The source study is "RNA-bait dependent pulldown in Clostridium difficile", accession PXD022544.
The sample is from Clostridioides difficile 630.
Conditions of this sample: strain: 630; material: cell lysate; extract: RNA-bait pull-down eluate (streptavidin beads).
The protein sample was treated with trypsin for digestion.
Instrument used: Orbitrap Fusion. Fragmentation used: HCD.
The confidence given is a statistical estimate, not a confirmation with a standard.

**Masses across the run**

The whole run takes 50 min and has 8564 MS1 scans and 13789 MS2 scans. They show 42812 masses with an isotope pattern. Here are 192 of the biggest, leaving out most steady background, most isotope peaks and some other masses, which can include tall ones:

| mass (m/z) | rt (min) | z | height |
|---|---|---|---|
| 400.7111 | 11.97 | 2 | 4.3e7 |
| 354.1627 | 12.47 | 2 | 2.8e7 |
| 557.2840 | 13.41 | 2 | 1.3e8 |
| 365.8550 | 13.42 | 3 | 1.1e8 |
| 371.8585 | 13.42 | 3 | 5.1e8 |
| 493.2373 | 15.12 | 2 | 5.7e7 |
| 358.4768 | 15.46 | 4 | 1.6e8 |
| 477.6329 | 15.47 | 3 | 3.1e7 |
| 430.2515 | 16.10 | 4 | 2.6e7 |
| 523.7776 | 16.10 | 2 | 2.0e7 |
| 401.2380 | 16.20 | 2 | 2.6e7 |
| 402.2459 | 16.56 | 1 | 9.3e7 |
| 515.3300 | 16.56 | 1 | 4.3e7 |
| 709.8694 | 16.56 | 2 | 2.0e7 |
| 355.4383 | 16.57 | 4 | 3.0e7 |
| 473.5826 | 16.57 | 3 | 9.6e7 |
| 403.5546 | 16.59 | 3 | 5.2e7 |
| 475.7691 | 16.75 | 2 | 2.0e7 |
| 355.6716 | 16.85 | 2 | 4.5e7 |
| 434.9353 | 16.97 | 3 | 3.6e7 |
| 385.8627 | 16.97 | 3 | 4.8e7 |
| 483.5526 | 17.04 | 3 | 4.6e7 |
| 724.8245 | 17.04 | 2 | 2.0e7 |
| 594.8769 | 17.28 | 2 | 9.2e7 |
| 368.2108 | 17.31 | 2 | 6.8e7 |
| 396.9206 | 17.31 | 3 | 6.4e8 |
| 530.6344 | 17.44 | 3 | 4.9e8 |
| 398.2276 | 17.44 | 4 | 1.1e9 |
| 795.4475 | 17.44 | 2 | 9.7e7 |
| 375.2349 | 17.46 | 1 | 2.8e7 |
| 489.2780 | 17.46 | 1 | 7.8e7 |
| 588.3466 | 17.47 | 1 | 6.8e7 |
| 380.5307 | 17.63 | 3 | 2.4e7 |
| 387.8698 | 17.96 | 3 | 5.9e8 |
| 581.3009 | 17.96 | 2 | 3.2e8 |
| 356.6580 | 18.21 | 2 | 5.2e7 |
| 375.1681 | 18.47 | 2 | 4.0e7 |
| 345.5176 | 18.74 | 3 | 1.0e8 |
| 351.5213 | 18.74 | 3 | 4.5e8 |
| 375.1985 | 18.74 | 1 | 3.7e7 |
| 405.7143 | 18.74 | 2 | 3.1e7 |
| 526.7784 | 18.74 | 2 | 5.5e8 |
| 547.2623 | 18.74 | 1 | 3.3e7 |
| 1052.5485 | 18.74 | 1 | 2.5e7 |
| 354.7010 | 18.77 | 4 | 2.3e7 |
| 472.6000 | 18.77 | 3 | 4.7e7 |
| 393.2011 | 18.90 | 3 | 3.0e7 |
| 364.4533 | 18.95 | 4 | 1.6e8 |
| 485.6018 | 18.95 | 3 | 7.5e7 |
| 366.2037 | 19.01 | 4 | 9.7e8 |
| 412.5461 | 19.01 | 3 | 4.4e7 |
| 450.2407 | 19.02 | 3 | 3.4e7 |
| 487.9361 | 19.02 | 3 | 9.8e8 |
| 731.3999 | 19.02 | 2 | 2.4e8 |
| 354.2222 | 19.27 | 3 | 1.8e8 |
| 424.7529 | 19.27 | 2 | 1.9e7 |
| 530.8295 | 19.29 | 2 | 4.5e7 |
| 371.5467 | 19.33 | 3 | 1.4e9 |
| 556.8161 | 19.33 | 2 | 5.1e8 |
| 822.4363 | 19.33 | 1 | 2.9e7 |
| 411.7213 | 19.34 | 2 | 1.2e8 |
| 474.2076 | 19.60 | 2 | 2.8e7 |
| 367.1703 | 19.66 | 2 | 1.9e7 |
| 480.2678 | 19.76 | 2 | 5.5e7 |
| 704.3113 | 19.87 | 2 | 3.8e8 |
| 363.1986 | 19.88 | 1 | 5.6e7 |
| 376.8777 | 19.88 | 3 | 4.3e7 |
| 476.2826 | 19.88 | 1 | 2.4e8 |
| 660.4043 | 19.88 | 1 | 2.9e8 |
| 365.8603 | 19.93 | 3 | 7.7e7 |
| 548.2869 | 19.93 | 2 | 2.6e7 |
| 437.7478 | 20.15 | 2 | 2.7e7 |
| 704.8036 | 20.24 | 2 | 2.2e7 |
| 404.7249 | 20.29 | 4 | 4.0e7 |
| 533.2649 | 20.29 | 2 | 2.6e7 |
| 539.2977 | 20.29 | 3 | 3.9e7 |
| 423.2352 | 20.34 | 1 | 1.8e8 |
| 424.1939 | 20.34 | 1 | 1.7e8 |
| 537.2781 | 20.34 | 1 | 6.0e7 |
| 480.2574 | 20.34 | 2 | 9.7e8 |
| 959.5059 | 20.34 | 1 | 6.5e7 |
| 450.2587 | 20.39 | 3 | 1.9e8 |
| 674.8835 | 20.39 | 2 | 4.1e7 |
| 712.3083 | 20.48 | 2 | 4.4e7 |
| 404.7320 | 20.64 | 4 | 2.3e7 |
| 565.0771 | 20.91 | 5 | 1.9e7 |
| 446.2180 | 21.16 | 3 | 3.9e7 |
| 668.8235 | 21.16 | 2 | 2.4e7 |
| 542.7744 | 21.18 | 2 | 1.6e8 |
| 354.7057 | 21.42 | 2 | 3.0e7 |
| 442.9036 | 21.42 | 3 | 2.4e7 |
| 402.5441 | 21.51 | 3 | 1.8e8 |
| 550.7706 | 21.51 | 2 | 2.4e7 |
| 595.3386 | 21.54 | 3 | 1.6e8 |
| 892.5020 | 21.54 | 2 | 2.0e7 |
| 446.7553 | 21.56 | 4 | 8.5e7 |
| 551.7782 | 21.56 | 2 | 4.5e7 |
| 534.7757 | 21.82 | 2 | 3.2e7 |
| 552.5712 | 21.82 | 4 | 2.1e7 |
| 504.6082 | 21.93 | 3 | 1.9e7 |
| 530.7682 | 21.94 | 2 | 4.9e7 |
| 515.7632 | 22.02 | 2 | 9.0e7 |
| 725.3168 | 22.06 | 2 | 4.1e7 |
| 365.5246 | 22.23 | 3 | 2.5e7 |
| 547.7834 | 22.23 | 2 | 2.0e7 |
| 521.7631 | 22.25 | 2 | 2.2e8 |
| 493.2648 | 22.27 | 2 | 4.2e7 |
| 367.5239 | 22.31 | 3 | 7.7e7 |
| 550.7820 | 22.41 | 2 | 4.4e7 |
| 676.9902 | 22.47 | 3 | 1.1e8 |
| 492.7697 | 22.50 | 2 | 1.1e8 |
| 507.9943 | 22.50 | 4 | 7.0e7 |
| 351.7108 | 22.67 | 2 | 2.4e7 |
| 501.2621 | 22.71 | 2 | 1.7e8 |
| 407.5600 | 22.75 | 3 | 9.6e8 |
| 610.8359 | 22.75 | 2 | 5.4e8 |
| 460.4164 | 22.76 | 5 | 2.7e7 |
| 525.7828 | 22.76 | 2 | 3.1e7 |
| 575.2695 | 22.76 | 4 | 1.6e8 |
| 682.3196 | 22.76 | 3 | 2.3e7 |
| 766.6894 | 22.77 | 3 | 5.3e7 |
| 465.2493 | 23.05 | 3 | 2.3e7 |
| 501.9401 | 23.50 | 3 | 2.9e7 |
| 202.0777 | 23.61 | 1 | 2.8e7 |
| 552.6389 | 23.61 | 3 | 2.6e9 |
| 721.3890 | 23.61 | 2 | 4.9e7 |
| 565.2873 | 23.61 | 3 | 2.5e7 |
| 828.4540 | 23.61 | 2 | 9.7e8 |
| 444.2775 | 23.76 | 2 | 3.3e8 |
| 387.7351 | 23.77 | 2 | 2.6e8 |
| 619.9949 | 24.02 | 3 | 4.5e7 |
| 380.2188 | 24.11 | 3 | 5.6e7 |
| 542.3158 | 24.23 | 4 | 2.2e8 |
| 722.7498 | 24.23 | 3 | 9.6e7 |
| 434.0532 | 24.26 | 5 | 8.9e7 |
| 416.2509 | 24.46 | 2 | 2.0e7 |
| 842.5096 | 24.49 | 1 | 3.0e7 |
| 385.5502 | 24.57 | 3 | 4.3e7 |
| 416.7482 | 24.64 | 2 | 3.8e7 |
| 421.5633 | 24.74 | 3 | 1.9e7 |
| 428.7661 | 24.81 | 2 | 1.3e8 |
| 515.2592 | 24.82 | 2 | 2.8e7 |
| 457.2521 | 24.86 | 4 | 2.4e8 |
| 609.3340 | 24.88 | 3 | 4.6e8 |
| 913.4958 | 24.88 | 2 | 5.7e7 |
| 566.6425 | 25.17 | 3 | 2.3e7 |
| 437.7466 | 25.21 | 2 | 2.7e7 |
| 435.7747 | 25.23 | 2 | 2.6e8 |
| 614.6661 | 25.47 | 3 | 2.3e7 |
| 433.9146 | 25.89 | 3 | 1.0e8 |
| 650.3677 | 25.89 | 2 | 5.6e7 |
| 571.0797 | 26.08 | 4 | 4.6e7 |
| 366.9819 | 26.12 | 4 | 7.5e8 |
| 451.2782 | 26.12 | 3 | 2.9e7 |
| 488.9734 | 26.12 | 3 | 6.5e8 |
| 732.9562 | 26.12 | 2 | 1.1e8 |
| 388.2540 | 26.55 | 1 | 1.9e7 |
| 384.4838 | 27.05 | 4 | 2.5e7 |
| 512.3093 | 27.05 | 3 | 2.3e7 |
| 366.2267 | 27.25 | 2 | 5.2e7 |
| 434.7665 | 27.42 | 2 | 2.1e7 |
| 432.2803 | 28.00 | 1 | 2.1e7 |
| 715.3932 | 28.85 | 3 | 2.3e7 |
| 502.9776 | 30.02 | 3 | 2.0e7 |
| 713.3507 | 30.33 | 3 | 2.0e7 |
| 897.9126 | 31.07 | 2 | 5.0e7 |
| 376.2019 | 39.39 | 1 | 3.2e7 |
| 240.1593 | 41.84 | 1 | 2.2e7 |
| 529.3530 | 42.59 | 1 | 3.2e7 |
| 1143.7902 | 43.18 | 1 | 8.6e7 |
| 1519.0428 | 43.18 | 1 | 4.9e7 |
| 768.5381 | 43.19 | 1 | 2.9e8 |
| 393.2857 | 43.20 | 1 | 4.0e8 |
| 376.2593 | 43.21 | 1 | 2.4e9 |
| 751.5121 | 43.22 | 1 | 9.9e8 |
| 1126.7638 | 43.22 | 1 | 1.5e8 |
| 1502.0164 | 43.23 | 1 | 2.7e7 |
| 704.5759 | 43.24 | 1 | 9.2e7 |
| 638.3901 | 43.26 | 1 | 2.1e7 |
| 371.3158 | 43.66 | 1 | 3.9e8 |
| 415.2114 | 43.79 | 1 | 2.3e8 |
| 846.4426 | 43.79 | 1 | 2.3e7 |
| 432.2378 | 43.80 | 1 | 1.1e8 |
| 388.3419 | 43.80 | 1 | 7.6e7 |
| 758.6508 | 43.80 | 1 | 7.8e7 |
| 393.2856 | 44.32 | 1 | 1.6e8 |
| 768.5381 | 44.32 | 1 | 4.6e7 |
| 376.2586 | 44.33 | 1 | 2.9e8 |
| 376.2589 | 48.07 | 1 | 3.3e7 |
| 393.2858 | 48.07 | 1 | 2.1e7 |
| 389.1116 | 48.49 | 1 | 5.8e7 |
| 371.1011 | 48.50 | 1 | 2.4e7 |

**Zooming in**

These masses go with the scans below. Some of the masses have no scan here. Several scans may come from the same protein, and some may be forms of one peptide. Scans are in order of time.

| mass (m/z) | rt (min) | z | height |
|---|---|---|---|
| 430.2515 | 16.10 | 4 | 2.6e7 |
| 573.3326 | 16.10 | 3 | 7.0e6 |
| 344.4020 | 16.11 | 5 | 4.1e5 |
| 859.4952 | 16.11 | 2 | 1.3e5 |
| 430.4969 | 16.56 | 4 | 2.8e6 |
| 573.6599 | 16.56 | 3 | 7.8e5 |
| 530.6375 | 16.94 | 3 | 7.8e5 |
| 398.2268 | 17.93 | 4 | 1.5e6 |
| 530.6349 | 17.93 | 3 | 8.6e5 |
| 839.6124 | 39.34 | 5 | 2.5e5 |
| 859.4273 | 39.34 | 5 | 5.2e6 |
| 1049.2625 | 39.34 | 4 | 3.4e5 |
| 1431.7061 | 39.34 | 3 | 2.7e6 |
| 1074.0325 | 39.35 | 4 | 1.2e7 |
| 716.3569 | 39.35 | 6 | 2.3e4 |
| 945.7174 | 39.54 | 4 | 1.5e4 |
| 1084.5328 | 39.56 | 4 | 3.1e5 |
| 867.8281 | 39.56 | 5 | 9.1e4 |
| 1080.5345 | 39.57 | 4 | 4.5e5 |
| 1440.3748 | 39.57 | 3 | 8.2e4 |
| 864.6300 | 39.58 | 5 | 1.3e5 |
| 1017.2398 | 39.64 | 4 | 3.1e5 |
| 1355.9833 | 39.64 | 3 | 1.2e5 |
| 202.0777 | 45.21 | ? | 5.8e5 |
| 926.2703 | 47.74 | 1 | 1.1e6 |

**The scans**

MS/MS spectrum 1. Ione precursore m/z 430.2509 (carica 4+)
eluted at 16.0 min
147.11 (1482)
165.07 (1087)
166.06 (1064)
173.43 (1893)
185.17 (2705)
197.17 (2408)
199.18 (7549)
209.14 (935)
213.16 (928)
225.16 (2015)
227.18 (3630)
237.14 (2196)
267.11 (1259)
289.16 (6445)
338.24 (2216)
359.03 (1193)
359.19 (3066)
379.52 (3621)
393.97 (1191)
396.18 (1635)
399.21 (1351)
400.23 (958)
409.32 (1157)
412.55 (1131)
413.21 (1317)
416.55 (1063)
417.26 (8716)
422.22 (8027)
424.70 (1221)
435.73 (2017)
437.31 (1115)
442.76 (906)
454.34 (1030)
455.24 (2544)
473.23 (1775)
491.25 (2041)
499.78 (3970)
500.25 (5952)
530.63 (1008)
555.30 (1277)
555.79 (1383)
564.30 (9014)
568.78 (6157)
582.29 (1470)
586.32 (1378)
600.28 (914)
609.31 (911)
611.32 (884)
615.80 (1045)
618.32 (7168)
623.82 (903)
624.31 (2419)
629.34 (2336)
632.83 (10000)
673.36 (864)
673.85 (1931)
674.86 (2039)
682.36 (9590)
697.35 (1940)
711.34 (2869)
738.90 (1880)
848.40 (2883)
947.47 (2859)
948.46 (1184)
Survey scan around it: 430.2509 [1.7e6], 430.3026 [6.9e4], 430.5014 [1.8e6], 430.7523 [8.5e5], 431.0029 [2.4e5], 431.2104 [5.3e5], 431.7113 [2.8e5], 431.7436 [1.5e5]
Possible identities:
1) KLIVHENVRPDNRK, 0.99
Source protein: Polyribonucleotide nucleotidyltransferase (pnp, Q18BI4)
Fragment matches:
- y1, 147.11
- int(IV-CO), 185.17
- int(LI-CO), 199.18
- int(VH-CO), 209.14
- int(IV), 213.16
- b2-NH3, 225.16
- int(LI), 227.18
- int(VH), 237.14
- int(HE), 267.11
- b3-NH3, 338.24
- y3-NH3, 400.23
- y3, 417.26
- y10^3, 422.22
- b4-NH3, 437.31
- y7^2, 442.76
- b4, 454.34
- y11^3, 455.24
- y8^2, 499.78
- y13^3, 530.63
- y9-H2O^2, 555.30
- y9-NH3^2, 555.79
- y9^2, 564.30
- y5-H2O, 611.32
- y10-H2O^2, 623.82
- y10-NH3^2, 624.31
- y5, 629.34
- y10^2, 632.83
- y11-H2O^2, 673.36
- y11-NH3^2, 673.85
- y11^2, 682.36
- y12^2, 738.90

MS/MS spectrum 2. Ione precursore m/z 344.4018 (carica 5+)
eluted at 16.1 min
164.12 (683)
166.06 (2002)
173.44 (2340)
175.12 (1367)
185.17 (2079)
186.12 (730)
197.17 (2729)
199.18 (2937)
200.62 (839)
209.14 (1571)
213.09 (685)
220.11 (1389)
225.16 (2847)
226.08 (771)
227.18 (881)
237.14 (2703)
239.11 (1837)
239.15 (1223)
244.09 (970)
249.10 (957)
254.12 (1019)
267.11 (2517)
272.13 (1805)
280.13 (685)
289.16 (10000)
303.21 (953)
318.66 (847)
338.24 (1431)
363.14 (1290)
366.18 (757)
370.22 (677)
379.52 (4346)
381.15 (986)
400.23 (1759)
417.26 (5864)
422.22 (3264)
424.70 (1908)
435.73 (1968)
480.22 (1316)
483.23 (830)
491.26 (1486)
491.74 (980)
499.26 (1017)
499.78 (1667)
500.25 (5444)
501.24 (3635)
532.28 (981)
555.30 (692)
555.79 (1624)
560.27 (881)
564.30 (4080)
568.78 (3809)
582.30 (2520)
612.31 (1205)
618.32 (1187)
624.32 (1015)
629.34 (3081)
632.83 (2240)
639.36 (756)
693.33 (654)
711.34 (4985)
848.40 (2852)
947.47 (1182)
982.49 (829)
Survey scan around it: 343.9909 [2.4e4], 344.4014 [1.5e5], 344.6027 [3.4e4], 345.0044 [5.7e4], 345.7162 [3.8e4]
The same neutral mass as scan 1, in a different charge state and at about the same time. Shared peaks include scan 1's y3, y5, y8^2, y9^2, y10^2 and y10^3.
Possible identities:
1) KLIVHENVRPDNRK, 0.99
Source protein: Polyribonucleotide nucleotidyltransferase (pnp, Q18BI4)
Fragment matches:
- y3-NH3^2, 200.62
- b2-NH3, 225.16
- y2, 303.21
- b3-NH3, 338.24
- int(HEN-H2O), 363.14
- int(VHE), 366.18
- int(NVR), 370.22
- int(HEN), 381.15
- y3-NH3, 400.23
- y3, 417.26
- y10^3, 422.22
- int(VHEN), 480.22
- int(RPDN), 483.23
- int(ENVR), 499.26
- y8^2, 499.78
- y4, 532.28
- y9-H2O^2, 555.30
- y9-NH3^2, 555.79
- y9^2, 564.30
- y5-NH3, 612.31
- y10-NH3^2, 624.32
- y5, 629.34
- y10^2, 632.83

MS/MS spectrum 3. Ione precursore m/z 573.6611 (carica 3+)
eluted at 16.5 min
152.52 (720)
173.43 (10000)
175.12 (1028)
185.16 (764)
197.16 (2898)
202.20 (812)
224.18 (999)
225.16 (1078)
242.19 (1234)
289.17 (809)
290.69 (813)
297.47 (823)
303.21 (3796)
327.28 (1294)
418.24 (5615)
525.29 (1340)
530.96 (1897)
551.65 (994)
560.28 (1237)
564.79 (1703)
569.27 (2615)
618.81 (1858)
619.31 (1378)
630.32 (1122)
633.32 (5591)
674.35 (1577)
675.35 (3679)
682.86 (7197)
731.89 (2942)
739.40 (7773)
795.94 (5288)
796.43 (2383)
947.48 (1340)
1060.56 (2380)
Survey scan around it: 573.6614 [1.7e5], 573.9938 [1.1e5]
Relative to scan 1, the neutral mass is about 0.99 Da heavier. Moved by the same mass, divided by the ion's charge: scan 1's y3 to 418.24, y5 to 630.32, y9^2 to 564.79, y10^2 to 633.32, y11^2 to 682.86.
Possible identities:
1) KLIVHENVRPDN(deam)RK, 0.99
Source protein: Polyribonucleotide nucleotidyltransferase (pnp, Q18BI4)
Fragment matches:
- b2-H2O, 224.18
- b2-NH3, 225.16
- b2, 242.19
- y2, 303.21
- a3, 327.28
- y3, 418.24
- y13^3, 530.96
- y9^2, 564.79
- y5, 630.32
- y10^2, 633.32
- y11-NH3^2, 674.35
- y11^2, 682.86
- y12^2, 739.40
- y13^2, 795.94

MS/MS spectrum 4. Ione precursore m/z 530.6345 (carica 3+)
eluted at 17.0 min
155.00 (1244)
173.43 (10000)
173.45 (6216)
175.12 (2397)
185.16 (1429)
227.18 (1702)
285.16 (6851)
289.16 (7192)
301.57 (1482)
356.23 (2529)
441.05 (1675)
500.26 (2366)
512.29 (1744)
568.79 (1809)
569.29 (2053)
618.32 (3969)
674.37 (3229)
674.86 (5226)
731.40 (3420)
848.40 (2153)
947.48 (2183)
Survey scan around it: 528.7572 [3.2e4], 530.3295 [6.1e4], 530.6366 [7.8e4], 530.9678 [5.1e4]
Compared with scan 2, the neutral mass is about 128.09 Da lighter. Shifted by that mass, divided by the ion's charge: that scan's y2 to 175.12 (y1 here), y3 to 289.16 (y2 here), y9^2 to 500.26 (y8^2 here), y10^2 to 568.79 (y9^2 here).
Possible identities:
1) KLIVHENVRPDNR, 0.99
Source protein: Polyribonucleotide nucleotidyltransferase (pnp, Q18BI4)
Fragment matches:
- y1, 175.12
- y2, 289.16
- y8^2, 500.26
- y9^2, 568.79
- y9^2 13C, 569.29
- y10^2, 618.32
- y11^2, 674.86
- y12^2, 731.40

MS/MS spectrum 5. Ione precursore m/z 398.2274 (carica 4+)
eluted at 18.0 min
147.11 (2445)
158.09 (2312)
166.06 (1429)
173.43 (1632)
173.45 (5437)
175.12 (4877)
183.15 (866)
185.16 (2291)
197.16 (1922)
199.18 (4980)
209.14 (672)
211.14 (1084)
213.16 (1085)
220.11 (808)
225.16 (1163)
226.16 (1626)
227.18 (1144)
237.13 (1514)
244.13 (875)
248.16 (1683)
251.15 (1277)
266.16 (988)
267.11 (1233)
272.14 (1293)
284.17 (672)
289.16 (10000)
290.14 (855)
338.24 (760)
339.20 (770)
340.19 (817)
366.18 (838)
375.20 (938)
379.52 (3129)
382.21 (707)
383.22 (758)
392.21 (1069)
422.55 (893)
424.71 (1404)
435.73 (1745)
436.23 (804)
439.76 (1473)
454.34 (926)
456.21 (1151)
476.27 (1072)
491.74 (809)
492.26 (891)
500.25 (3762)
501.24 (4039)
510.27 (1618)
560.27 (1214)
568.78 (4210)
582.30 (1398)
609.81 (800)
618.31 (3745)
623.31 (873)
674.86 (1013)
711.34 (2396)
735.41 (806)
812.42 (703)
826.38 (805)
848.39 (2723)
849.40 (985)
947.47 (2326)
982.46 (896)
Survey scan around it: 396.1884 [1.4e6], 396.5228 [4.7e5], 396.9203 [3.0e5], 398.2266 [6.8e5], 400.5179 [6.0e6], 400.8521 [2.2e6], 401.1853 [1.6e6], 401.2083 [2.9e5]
The same neutral mass as scan 4, at another charge. Recurring here: scan 4's y1, y2, y8^2, y9^2, y10^2 and y11^2.
Possible identities:
1) KLIVHENVRPDNR, 0.99
Source protein: Polyribonucleotide nucleotidyltransferase (pnp, Q18BI4)
Fragment matches:
- y1-NH3, 158.09
- y1, 175.12
- int(IV-CO), 185.16
- int(LI-CO), 199.18
- int(VH-CO), 209.14
- int(IV), 213.16
- b2-NH3, 225.16
- int(LI), 227.18
- int(VH), 237.13
- int(HE), 267.11
- y2-NH3, 272.14
- y2, 289.16
- b3-NH3, 338.24
- int(VHE), 366.18
- y9^3, 379.52
- y7^2, 435.73
- b4, 454.34
- y8-NH3^2, 491.74
- y8^2, 500.25
- y4, 501.24
- y9-NH3^2, 560.27
- y9^2, 568.78
- y10-NH3^2, 609.81
- y10^2, 618.31
- y11^2, 674.86
- y8-NH3, 982.46

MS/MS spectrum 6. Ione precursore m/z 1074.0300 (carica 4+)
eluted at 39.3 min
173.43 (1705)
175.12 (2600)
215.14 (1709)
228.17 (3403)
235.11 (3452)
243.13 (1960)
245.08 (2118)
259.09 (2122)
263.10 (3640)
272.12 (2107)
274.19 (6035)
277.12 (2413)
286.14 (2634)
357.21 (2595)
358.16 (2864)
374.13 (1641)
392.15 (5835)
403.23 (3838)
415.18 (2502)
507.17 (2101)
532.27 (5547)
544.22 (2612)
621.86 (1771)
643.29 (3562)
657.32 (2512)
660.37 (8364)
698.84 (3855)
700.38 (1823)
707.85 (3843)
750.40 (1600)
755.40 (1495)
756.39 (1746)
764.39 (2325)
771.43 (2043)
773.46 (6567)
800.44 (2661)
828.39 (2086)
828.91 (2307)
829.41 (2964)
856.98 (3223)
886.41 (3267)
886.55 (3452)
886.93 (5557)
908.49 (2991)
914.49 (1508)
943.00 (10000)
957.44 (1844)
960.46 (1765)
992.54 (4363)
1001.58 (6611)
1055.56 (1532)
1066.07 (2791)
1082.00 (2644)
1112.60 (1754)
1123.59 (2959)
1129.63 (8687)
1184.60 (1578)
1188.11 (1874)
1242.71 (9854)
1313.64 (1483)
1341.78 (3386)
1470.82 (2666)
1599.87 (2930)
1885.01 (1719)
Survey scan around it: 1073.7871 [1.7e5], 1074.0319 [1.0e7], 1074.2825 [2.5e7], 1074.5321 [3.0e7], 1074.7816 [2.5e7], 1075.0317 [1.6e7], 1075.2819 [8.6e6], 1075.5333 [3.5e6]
Possible identities:
1) VKEETLAHFEETLEDFEDFVGDIEEVLQDIIKEEVR, 0.99
Source protein: Polyribonucleotide nucleotidyltransferase (pnp, Q18BI4)
Fragment matches:
- y1, 175.12
- int(TL), 215.14
- b2, 228.17
- int(DF-CO), 235.11
- int(LE), 243.13
- int(ED), 245.08
- int(EE), 259.09
- int(DF), 263.10
- int(VGD), 272.12
- y2, 274.19
- int(FE), 277.12
- int(GDI), 286.14
- b3, 357.21
- int(LED), 358.16
- int(EDF-H2O), 374.13
- int(EDF), 392.15
- y3, 403.23
- int(GDIE), 415.18
- y4, 532.27
- y10^2, 621.86
- b11^2, 657.32
- y5, 660.37
- b12-H2O^2, 698.84
- b6, 700.38
- b12^2, 707.85
- b13^2, 764.39
- b7, 771.43
- y6, 773.46
- y13^2, 800.44
- b14^2, 828.91
- b14^2 13C, 829.41
- y14^2, 856.98
- y7, 886.55
- b8, 908.49
- y15^2, 914.49
- y16^2, 943.00
- y17^2, 992.54
- b9, 1055.56
- y18^2, 1066.07
- b18^2, 1082.00
- y9-NH3, 1112.60
- y19^2, 1123.59
- y9, 1129.63
- b10, 1184.60
- y20^2, 1188.11
- y10, 1242.71
- b11, 1313.64
- y11, 1341.78
- y12, 1470.82
- y13, 1599.87
- y16, 1885.01

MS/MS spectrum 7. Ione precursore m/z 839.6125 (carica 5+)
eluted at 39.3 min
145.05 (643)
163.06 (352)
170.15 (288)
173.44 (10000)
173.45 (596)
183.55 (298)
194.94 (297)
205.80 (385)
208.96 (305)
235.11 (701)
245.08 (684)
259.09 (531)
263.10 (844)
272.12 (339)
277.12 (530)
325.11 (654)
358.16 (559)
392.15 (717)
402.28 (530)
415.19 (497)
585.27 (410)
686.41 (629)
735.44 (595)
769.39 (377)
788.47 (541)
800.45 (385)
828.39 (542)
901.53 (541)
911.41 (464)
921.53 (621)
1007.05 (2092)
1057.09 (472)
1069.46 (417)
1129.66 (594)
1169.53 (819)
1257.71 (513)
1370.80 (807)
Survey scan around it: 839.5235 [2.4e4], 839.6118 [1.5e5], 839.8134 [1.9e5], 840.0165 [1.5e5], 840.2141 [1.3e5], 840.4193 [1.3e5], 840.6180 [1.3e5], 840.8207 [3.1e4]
Possible identities:
1) EETLAHFEETLEDFEDFVGDIEEVLQDIIKEEVRK, 0.90
Source protein: Polyribonucleotide nucleotidyltransferase (pnp, Q18BI4)
Fragment matches:
- b2, 259.09
- int(VGD), 272.12
- int(EDF), 392.15
- y3, 402.28
- int(GDIE), 415.19
- b10-H2O^2, 585.27
- y12^2, 735.44
- y6, 788.47
- b7, 828.39
- y7, 901.53
- y17^2, 1007.05
- y9, 1129.66
- b10-H2O, 1169.53
- y10, 1257.71
- y11, 1370.80

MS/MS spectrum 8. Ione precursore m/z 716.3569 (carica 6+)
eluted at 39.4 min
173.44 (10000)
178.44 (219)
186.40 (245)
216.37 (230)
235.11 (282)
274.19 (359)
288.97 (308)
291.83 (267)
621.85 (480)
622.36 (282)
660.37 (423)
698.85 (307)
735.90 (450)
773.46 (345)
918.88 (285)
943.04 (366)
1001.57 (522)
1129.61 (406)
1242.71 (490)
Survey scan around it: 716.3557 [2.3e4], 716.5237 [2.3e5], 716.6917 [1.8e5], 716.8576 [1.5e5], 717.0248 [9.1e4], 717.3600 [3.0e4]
Same neutral mass as scan 6, at another charge and at about the same time. The peaks in common include that scan's y2, y5, y6, y9, y10 and y10^2.
Possible identities:
1) VKEETLAHFEETLEDFEDFVGDIEEVLQDIIKEEVR, 0.60
Source protein: Polyribonucleotide nucleotidyltransferase (pnp, Q18BI4), if the peptide is right
Fragment matches:
- y2, 274.19
- y10^2, 621.85
- y5, 660.37
- b12-H2O^2, 698.85
- y12^2, 735.90
- y6, 773.46
- y8, 1001.57
- y9, 1129.61
- y10, 1242.71

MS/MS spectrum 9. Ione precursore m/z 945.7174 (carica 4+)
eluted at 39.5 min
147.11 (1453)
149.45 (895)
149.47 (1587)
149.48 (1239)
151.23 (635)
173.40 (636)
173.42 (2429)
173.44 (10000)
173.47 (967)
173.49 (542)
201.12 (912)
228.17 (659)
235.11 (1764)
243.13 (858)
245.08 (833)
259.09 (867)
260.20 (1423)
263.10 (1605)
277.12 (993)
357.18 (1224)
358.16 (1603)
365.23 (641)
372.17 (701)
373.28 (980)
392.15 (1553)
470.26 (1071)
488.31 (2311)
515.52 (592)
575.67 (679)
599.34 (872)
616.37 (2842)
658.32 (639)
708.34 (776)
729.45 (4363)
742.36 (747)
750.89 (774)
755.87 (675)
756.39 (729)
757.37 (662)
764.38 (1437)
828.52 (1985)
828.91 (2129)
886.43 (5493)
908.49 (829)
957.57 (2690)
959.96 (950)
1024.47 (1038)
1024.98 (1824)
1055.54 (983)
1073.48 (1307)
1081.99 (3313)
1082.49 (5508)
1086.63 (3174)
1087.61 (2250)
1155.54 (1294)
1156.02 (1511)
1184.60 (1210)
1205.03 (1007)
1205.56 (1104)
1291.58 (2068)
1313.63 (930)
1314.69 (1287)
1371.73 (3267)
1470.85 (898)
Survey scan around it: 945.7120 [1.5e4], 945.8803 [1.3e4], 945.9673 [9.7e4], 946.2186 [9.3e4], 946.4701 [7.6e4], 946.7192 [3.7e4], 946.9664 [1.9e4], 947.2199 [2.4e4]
Relative to scan 6, this peptide measures about 513.25 Da lighter. Shared peaks include that scan's b2, b8, b10, b11, b13^2, b14^2 and b18^2. Shifted by that mass, divided by the ion's charge: that scan's y9 to 616.37 (y5 here), y10 to 729.45 (y6 here), y10^2 to 365.23 (y6^2 here), y11 to 828.52 (y7 here), y12 to 957.57 (y8 here).
Possible identities:
1) VKEETLAHFEETLEDFEDFVGDIEEVLQDIIK, 0.99
Source protein: Polyribonucleotide nucleotidyltransferase (pnp, Q18BI4)
Fragment matches:
- y1, 147.11
- b2, 228.17
- int(DF-CO), 235.11
- int(LE), 243.13
- int(ED), 245.08
- int(EE), 259.09
- y2, 260.20
- int(DF), 263.10
- int(FE), 277.12
- int(LQD), 357.18
- int(LED), 358.16
- y6^2, 365.23
- y3, 373.28
- int(EDF), 392.15
- y4, 488.31
- y5-NH3, 599.34
- y5, 616.37
- y6, 729.45
- b13-NH3^2, 755.87
- b13^2, 764.38
- y7, 828.52
- b14^2, 828.91
- b15^2, 886.43
- b8, 908.49
- y8, 957.57
- b16^2, 959.96
- b17^2, 1024.47
- b9, 1055.54
- b18-NH3^2, 1073.48
- b18^2, 1081.99
- b18^2 13C, 1082.49
- y9, 1086.63
- b19^2, 1155.54
- b10, 1184.60
- b11, 1313.63
- y11, 1314.69
- y12, 1371.73

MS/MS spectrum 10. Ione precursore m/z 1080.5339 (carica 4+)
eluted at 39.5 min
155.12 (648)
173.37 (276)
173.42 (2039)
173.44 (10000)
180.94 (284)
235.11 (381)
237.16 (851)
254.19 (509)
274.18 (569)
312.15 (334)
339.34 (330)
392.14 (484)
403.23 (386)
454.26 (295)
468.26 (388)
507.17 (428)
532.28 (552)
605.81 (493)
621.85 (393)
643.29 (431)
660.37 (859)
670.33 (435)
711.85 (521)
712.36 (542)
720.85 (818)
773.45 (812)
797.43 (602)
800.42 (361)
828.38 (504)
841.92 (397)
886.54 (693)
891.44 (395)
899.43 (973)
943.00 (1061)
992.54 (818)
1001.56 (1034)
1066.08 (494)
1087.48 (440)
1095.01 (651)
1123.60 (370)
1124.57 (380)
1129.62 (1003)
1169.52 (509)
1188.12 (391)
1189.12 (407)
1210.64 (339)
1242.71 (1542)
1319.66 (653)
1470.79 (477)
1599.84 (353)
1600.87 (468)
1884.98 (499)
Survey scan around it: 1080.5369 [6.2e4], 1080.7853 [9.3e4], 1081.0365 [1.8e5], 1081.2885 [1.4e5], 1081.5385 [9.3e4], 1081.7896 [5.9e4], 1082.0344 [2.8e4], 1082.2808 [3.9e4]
Against scan 6, the neutral mass is about 26.02 Da heavier. The peaks in common include that scan's y13, y13^2, y16, y16^2, y17^2, y18^2, y19^2 and y20^2. Moved by the same mass, divided by the ion's charge: that scan's b2 to 254.19, b7 to 797.43, b11^2 to 670.33, b12^2 to 720.85, b14^2 to 841.92.
Possible identities:
1) (+26)-VKEETLAHFEETLEDFEDFVGDIEEVLQDIIKEEVR, 0.80
Source protein: Polyribonucleotide nucleotidyltransferase (pnp, Q18BI4), if the peptide is right
Fragment matches:
- b2-NH3, 237.16
- b2, 254.19
- y2, 274.18
- int(EDF), 392.14
- y3, 403.23
- int(DFED), 507.17
- y4, 532.28
- b10^2, 605.81
- y10^2, 621.85
- y5, 660.37
- b11^2, 670.33
- b12-H2O^2, 711.85
- b12-H2O^2 13C, 712.36
- b12^2, 720.85
- y6, 773.45
- b7, 797.43
- y13^2, 800.42
- b14^2, 841.92
- y7, 886.54
- b15^2, 899.43
- y16^2, 943.00
- y17^2, 992.54
- y8, 1001.56
- y18^2, 1066.08
- b18^2, 1095.01
- y19^2, 1123.60
- y9, 1129.62
- y20^2, 1188.12
- y10, 1242.71
- y12, 1470.79
- y13, 1599.84
- y16, 1884.98

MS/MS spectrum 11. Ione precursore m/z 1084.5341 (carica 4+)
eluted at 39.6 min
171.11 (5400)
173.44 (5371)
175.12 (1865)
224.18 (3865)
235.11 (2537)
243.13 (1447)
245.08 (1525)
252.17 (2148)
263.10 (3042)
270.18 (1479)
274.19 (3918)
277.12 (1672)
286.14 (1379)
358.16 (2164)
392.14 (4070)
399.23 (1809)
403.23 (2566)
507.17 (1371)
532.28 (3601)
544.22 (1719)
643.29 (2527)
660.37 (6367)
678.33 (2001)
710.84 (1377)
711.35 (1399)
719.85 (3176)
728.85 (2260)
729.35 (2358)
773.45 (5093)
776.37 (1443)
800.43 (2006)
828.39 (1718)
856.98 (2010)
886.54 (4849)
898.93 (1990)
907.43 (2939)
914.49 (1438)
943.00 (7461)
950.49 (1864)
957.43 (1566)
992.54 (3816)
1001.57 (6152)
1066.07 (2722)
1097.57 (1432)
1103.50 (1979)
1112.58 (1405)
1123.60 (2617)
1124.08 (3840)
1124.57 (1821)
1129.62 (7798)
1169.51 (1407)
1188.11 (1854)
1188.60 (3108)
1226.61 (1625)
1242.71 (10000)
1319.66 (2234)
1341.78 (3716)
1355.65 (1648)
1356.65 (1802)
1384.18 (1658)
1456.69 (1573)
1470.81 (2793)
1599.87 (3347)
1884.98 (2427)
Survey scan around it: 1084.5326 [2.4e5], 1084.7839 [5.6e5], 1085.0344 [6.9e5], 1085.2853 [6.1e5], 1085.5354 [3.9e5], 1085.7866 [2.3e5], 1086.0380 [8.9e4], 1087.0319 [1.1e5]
Relative to scan 6, the neutral mass is about 42.02 Da heavier. The peaks in common include scan 6's y14^2, y15^2, y16, y16^2, y17^2, y18^2, y19^2 and y20^2. Moved by the same mass: scan 6's b2 to 270.18, b3 to 399.23, b8 to 950.49, b9 to 1097.57, b10 to 1226.61.
Possible identities:
1) VK(ac)EETLAHFEETLEDFEDFVGDIEEVLQDIIKEEVR, 0.60
2) (ac)-VKEETLAHFEETLEDFEDFVGDIEEVLQDIIKEEVR, 0.30
Too few site-determining ions to place the modification firmly.
Source protein: Polyribonucleotide nucleotidyltransferase (pnp, Q18BI4)
Fragment matches (first sequence):
- y1, 175.12
- int(DF-CO), 235.11
- int(LE), 243.13
- int(ED), 245.08
- b2-H2O, 252.17
- int(DF), 263.10
- b2, 270.18
- y2, 274.19
- int(FE), 277.12
- int(GDI), 286.14
- int(LED), 358.16
- int(EDF), 392.14
- b3, 399.23
- y3, 403.23
- y4, 532.28
- y5, 660.37
- b11^2, 678.33
- b12-H2O^2, 719.85
- b12^2, 728.85
- b12^2 13C, 729.35
- y6, 773.45
- y13^2, 800.43
- y14^2, 856.98
- y7, 886.54
- b15-NH3^2, 898.93
- b15^2, 907.43
- y15^2, 914.49
- y16^2, 943.00
- b8, 950.49
- y17^2, 992.54
- y8, 1001.57
- y18^2, 1066.07
- b9, 1097.57
- y19^2, 1123.60
- y9, 1129.62
- y20^2, 1188.11
- b10, 1226.61
- y10, 1242.71
- y11, 1341.78
- b11, 1355.65
- b11 13C, 1356.65
- b12, 1456.69
- y12, 1470.81
- y13, 1599.87
- y16, 1884.98

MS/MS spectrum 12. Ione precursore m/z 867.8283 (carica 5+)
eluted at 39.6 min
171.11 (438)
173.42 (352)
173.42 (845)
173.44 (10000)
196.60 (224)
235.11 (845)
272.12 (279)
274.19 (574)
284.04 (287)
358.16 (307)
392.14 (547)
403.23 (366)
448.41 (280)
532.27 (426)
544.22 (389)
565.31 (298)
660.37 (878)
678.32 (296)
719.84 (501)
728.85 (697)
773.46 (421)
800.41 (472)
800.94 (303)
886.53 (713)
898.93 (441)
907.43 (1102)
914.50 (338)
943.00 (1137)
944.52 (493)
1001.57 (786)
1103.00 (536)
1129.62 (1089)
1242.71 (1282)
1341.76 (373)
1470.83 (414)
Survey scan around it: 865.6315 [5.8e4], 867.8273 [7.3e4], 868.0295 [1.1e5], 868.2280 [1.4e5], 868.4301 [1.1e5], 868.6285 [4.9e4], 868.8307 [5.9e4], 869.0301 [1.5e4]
Possible identities:
1) (ac)-VKEETLAHFEETLEDFEDFVGDIEEVLQDIIKEEVR, 0.35
Source protein: Polyribonucleotide nucleotidyltransferase (pnp, Q18BI4), if the peptide is right
Fragment matches:
- int(VGD), 272.12
- y2, 274.19
- int(LED), 358.16
- int(EDF), 392.14
- y3, 403.23
- y4, 532.27
- y9^2, 565.31
- y5, 660.37
- b11^2, 678.32
- b12-H2O^2, 719.84
- b12^2, 728.85
- y6, 773.46
- y7, 886.53
- b15-NH3^2, 898.93
- b15^2, 907.43
- y15^2, 914.50
- y16^2, 943.00
- y8, 1001.57
- b18^2, 1103.00
- y9, 1129.62
- y10, 1242.71
- y11, 1341.76
- y12, 1470.83

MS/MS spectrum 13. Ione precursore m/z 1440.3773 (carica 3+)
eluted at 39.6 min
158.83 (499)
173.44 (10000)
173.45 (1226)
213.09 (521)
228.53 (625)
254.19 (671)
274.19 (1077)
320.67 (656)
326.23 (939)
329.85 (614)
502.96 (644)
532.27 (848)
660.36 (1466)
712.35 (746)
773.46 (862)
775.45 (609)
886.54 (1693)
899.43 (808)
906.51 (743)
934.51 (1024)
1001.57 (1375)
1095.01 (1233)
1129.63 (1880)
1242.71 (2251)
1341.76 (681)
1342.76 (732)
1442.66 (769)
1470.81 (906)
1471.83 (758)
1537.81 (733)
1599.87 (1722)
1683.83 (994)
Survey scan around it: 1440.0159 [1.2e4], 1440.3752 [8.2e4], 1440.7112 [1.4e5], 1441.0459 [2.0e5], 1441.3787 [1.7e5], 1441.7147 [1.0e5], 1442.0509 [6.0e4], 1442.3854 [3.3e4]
Possible identities:
1) (+26)-VKEETLAHFEETLEDFEDFVGDIEEVLQDIIKEEVR, 0.40
Source protein: Polyribonucleotide nucleotidyltransferase (pnp, Q18BI4), if the peptide is right
Fragment matches:
- b2, 254.19
- y2, 274.19
- y4, 532.27
- y6, 773.46
- y7, 886.54
- b15^2, 899.43
- a8, 906.51
- b8, 934.51
- y8, 1001.57
- b18^2, 1095.01
- y9, 1129.63
- y10, 1242.71
- y13, 1599.87

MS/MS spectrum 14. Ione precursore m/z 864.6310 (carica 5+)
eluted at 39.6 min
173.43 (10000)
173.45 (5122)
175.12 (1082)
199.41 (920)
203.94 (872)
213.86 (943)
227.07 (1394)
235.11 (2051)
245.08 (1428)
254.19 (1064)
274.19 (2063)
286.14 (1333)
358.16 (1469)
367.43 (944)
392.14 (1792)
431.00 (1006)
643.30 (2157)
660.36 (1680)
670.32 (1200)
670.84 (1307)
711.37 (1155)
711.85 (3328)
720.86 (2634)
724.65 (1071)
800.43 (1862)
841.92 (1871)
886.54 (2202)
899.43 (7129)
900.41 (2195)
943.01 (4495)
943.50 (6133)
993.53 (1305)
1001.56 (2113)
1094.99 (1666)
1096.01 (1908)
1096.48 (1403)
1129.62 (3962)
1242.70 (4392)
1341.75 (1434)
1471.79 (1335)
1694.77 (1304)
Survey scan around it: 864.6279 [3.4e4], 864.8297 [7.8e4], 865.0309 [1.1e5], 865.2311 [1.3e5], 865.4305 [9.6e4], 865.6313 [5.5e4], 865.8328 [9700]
Possible identities:
1) (+26)-VKEETLAHFEETLEDFEDFVGDIEEVLQDIIKEEVR, 0.35
Source protein: Polyribonucleotide nucleotidyltransferase (pnp, Q18BI4), if the peptide is right
Fragment matches:
- y1, 175.12
- int(ED-H2O), 227.07
- int(ED), 245.08
- b2, 254.19
- y2, 274.19
- int(GDI), 286.14
- int(LED), 358.16
- int(EDF), 392.14
- y5, 660.36
- b11^2, 670.32
- b12-H2O^2, 711.85
- b12^2, 720.86
- y13^2, 800.43
- b14^2, 841.92
- y7, 886.54
- b15^2, 899.43
- y16^2, 943.01
- y8, 1001.56
- b18^2, 1094.99
- y9, 1129.62
- y10, 1242.70
- y11, 1341.75

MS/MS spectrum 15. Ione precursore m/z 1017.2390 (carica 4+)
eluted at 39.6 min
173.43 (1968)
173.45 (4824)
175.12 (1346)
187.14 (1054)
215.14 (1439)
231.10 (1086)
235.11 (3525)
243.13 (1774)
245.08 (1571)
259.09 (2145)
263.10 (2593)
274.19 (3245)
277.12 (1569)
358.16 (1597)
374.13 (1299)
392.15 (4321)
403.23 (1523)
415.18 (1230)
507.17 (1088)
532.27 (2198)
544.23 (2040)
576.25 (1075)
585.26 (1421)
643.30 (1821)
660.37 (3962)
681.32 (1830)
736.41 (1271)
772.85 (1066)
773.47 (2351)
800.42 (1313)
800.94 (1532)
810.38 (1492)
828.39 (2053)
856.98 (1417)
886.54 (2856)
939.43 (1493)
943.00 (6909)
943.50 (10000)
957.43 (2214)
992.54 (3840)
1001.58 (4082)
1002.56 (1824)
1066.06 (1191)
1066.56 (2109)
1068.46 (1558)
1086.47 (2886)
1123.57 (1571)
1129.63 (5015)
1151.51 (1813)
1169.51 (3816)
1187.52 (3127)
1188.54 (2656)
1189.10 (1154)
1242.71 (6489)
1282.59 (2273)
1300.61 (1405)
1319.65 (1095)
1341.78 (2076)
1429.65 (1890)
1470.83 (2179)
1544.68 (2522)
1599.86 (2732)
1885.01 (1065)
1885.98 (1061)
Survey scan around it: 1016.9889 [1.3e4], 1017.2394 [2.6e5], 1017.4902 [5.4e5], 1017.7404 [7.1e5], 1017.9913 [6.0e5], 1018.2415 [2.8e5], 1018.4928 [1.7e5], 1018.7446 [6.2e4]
Against scan 7, this peptide measures about 128.10 Da lighter. Shared peaks include scan 7's b2 and b7. Shifted by that mass: scan 7's y3 to 274.19 (y2 here), y6 to 660.37 (y5 here), y9 to 1001.58 (y8 here), y10 to 1129.63 (y9 here), y11 to 1242.71 (y10 here).
Possible identities:
1) EETLAHFEETLEDFEDFVGDIEEVLQDIIKEEVR, 0.99
Source protein: Polyribonucleotide nucleotidyltransferase (pnp, Q18BI4)
Fragment matches:
- y1, 175.12
- int(TL-CO), 187.14
- int(TL), 215.14
- a2, 231.10
- int(DF-CO), 235.11
- int(LE), 243.13
- int(ED), 245.08
- b2, 259.09
- int(DF), 263.10
- y2, 274.19
- int(FE), 277.12
- int(LED), 358.16
- int(EDF-H2O), 374.13
- int(EDF), 392.15
- y3, 403.23
- int(GDIE), 415.18
- int(DFED), 507.17
- y4, 532.27
- b10-H2O^2, 585.26
- y5, 660.37
- b6, 681.32
- b13^2, 772.85
- b7-H2O, 810.38
- b7, 828.39
- y14^2, 856.98
- y7, 886.54
- b8-H2O, 939.43
- y16^2, 943.00
- y16^2 13C, 943.50
- b8, 957.43
- y17^2, 992.54
- y8, 1001.58
- y18^2, 1066.06
- y18^2 13C, 1066.56
- b9-H2O, 1068.46
- b9, 1086.47
- y19^2, 1123.57
- y9, 1129.63
- b10-H2O, 1169.51
- b10, 1187.52
- y10, 1242.71
- b11-H2O, 1282.59
- b11, 1300.61
- y11, 1341.78
- b12, 1429.65
- y12, 1470.83
- b13, 1544.68
- y13, 1599.86
- y16, 1885.01

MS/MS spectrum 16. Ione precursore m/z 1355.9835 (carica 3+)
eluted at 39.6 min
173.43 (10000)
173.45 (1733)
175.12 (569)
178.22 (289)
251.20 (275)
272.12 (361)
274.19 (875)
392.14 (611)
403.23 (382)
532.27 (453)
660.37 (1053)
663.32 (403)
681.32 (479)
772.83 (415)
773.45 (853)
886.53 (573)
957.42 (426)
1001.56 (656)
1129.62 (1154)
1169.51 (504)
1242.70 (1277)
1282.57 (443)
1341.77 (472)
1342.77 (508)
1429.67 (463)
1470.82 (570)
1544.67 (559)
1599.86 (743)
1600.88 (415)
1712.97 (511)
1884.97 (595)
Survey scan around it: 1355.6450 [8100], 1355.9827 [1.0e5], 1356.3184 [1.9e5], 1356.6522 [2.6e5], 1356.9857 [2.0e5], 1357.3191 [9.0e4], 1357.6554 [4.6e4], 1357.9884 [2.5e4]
Same neutral mass as scan 15, at another charge and at about the same time. Shared peaks include that scan's y7, y8, y9, y10, y11, y12, y13 and y16.
Possible identities:
1) EETLAHFEETLEDFEDFVGDIEEVLQDIIKEEVR, 0.99
Source protein: Polyribonucleotide nucleotidyltransferase (pnp, Q18BI4)
Fragment matches:
- y1, 175.12
- int(VGD), 272.12
- y2, 274.19
- int(EDF), 392.14
- y3, 403.23
- y4, 532.27
- y5, 660.37
- b6-H2O, 663.32
- b6, 681.32
- b13^2, 772.83
- y6, 773.45
- y7, 886.53
- b8, 957.42
- y8, 1001.56
- y9, 1129.62
- b10-H2O, 1169.51
- y10, 1242.70
- y11, 1341.77
- y11 13C, 1342.77
- b12, 1429.67
- y12, 1470.82
- b13, 1544.67
- y13, 1599.86
- y16, 1884.97

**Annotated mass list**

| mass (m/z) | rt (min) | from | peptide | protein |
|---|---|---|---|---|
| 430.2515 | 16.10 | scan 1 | KLIVHENVRPDNRK | pnp |
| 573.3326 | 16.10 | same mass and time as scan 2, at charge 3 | KLIVHENVRPDNRK | pnp |
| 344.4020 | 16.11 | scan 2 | KLIVHENVRPDNRK | pnp |
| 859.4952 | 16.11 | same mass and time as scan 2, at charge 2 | KLIVHENVRPDNRK | pnp |
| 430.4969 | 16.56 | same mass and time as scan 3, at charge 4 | KLIVHENVRPDN(deam)RK | pnp |
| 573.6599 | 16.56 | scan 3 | KLIVHENVRPDN(deam)RK | pnp |
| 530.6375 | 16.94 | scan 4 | KLIVHENVRPDNR | pnp |
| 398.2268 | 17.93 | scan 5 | KLIVHENVRPDNR | pnp |
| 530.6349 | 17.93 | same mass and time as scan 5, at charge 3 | KLIVHENVRPDNR | pnp |
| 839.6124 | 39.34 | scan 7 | EETLAHFEETLEDFEDFVGDIEEVLQDIIKEEVRK | pnp |
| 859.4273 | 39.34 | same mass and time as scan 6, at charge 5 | VKEETLAHFEETLEDFEDFVGDIEEVLQDIIKEEVR | pnp |
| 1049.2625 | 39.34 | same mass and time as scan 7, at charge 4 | EETLAHFEETLEDFEDFVGDIEEVLQDIIKEEVRK | pnp |
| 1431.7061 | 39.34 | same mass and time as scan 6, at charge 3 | VKEETLAHFEETLEDFEDFVGDIEEVLQDIIKEEVR | pnp |
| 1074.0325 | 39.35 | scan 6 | VKEETLAHFEETLEDFEDFVGDIEEVLQDIIKEEVR | pnp |
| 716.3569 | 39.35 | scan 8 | VKEETLAHFEETLEDFEDFVGDIEEVLQDIIKEEVR (uncertain) | pnp, if the peptide is right |
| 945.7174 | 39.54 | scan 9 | VKEETLAHFEETLEDFEDFVGDIEEVLQDIIK | pnp |
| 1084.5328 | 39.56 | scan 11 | VK(ac)EETLAHFEETLEDFEDFVGDIEEVLQDIIKEEVR (site uncertain) | pnp |
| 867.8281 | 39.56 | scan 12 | (ac)-VKEETLAHFEETLEDFEDFVGDIEEVLQDIIKEEVR (only a guess) | pnp, if the peptide is right |
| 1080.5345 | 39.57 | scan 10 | (+26)-VKEETLAHFEETLEDFEDFVGDIEEVLQDIIKEEVR (uncertain) | pnp, if the peptide is right |
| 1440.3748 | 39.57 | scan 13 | (+26)-VKEETLAHFEETLEDFEDFVGDIEEVLQDIIKEEVR (only a guess) | pnp, if the peptide is right |
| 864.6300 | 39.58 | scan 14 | (+26)-VKEETLAHFEETLEDFEDFVGDIEEVLQDIIKEEVR (only a guess) | pnp, if the peptide is right |
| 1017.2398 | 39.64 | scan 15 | EETLAHFEETLEDFEDFVGDIEEVLQDIIKEEVR | pnp |
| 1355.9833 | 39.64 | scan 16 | EETLAHFEETLEDFEDFVGDIEEVLQDIIKEEVR | pnp |
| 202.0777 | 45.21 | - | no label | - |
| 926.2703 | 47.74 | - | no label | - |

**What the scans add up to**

- Scans 1, 2, 3, 4, 5, 6, 7, 9, 11, 15 and 16: 6 peptides of Polyribonucleotide nucleotidyltransferase (pnp, Q18BI4). These scans cover residues 273-322 of its 703 residues. Scans 8, 10, 12, 13 and 14 may belong here too.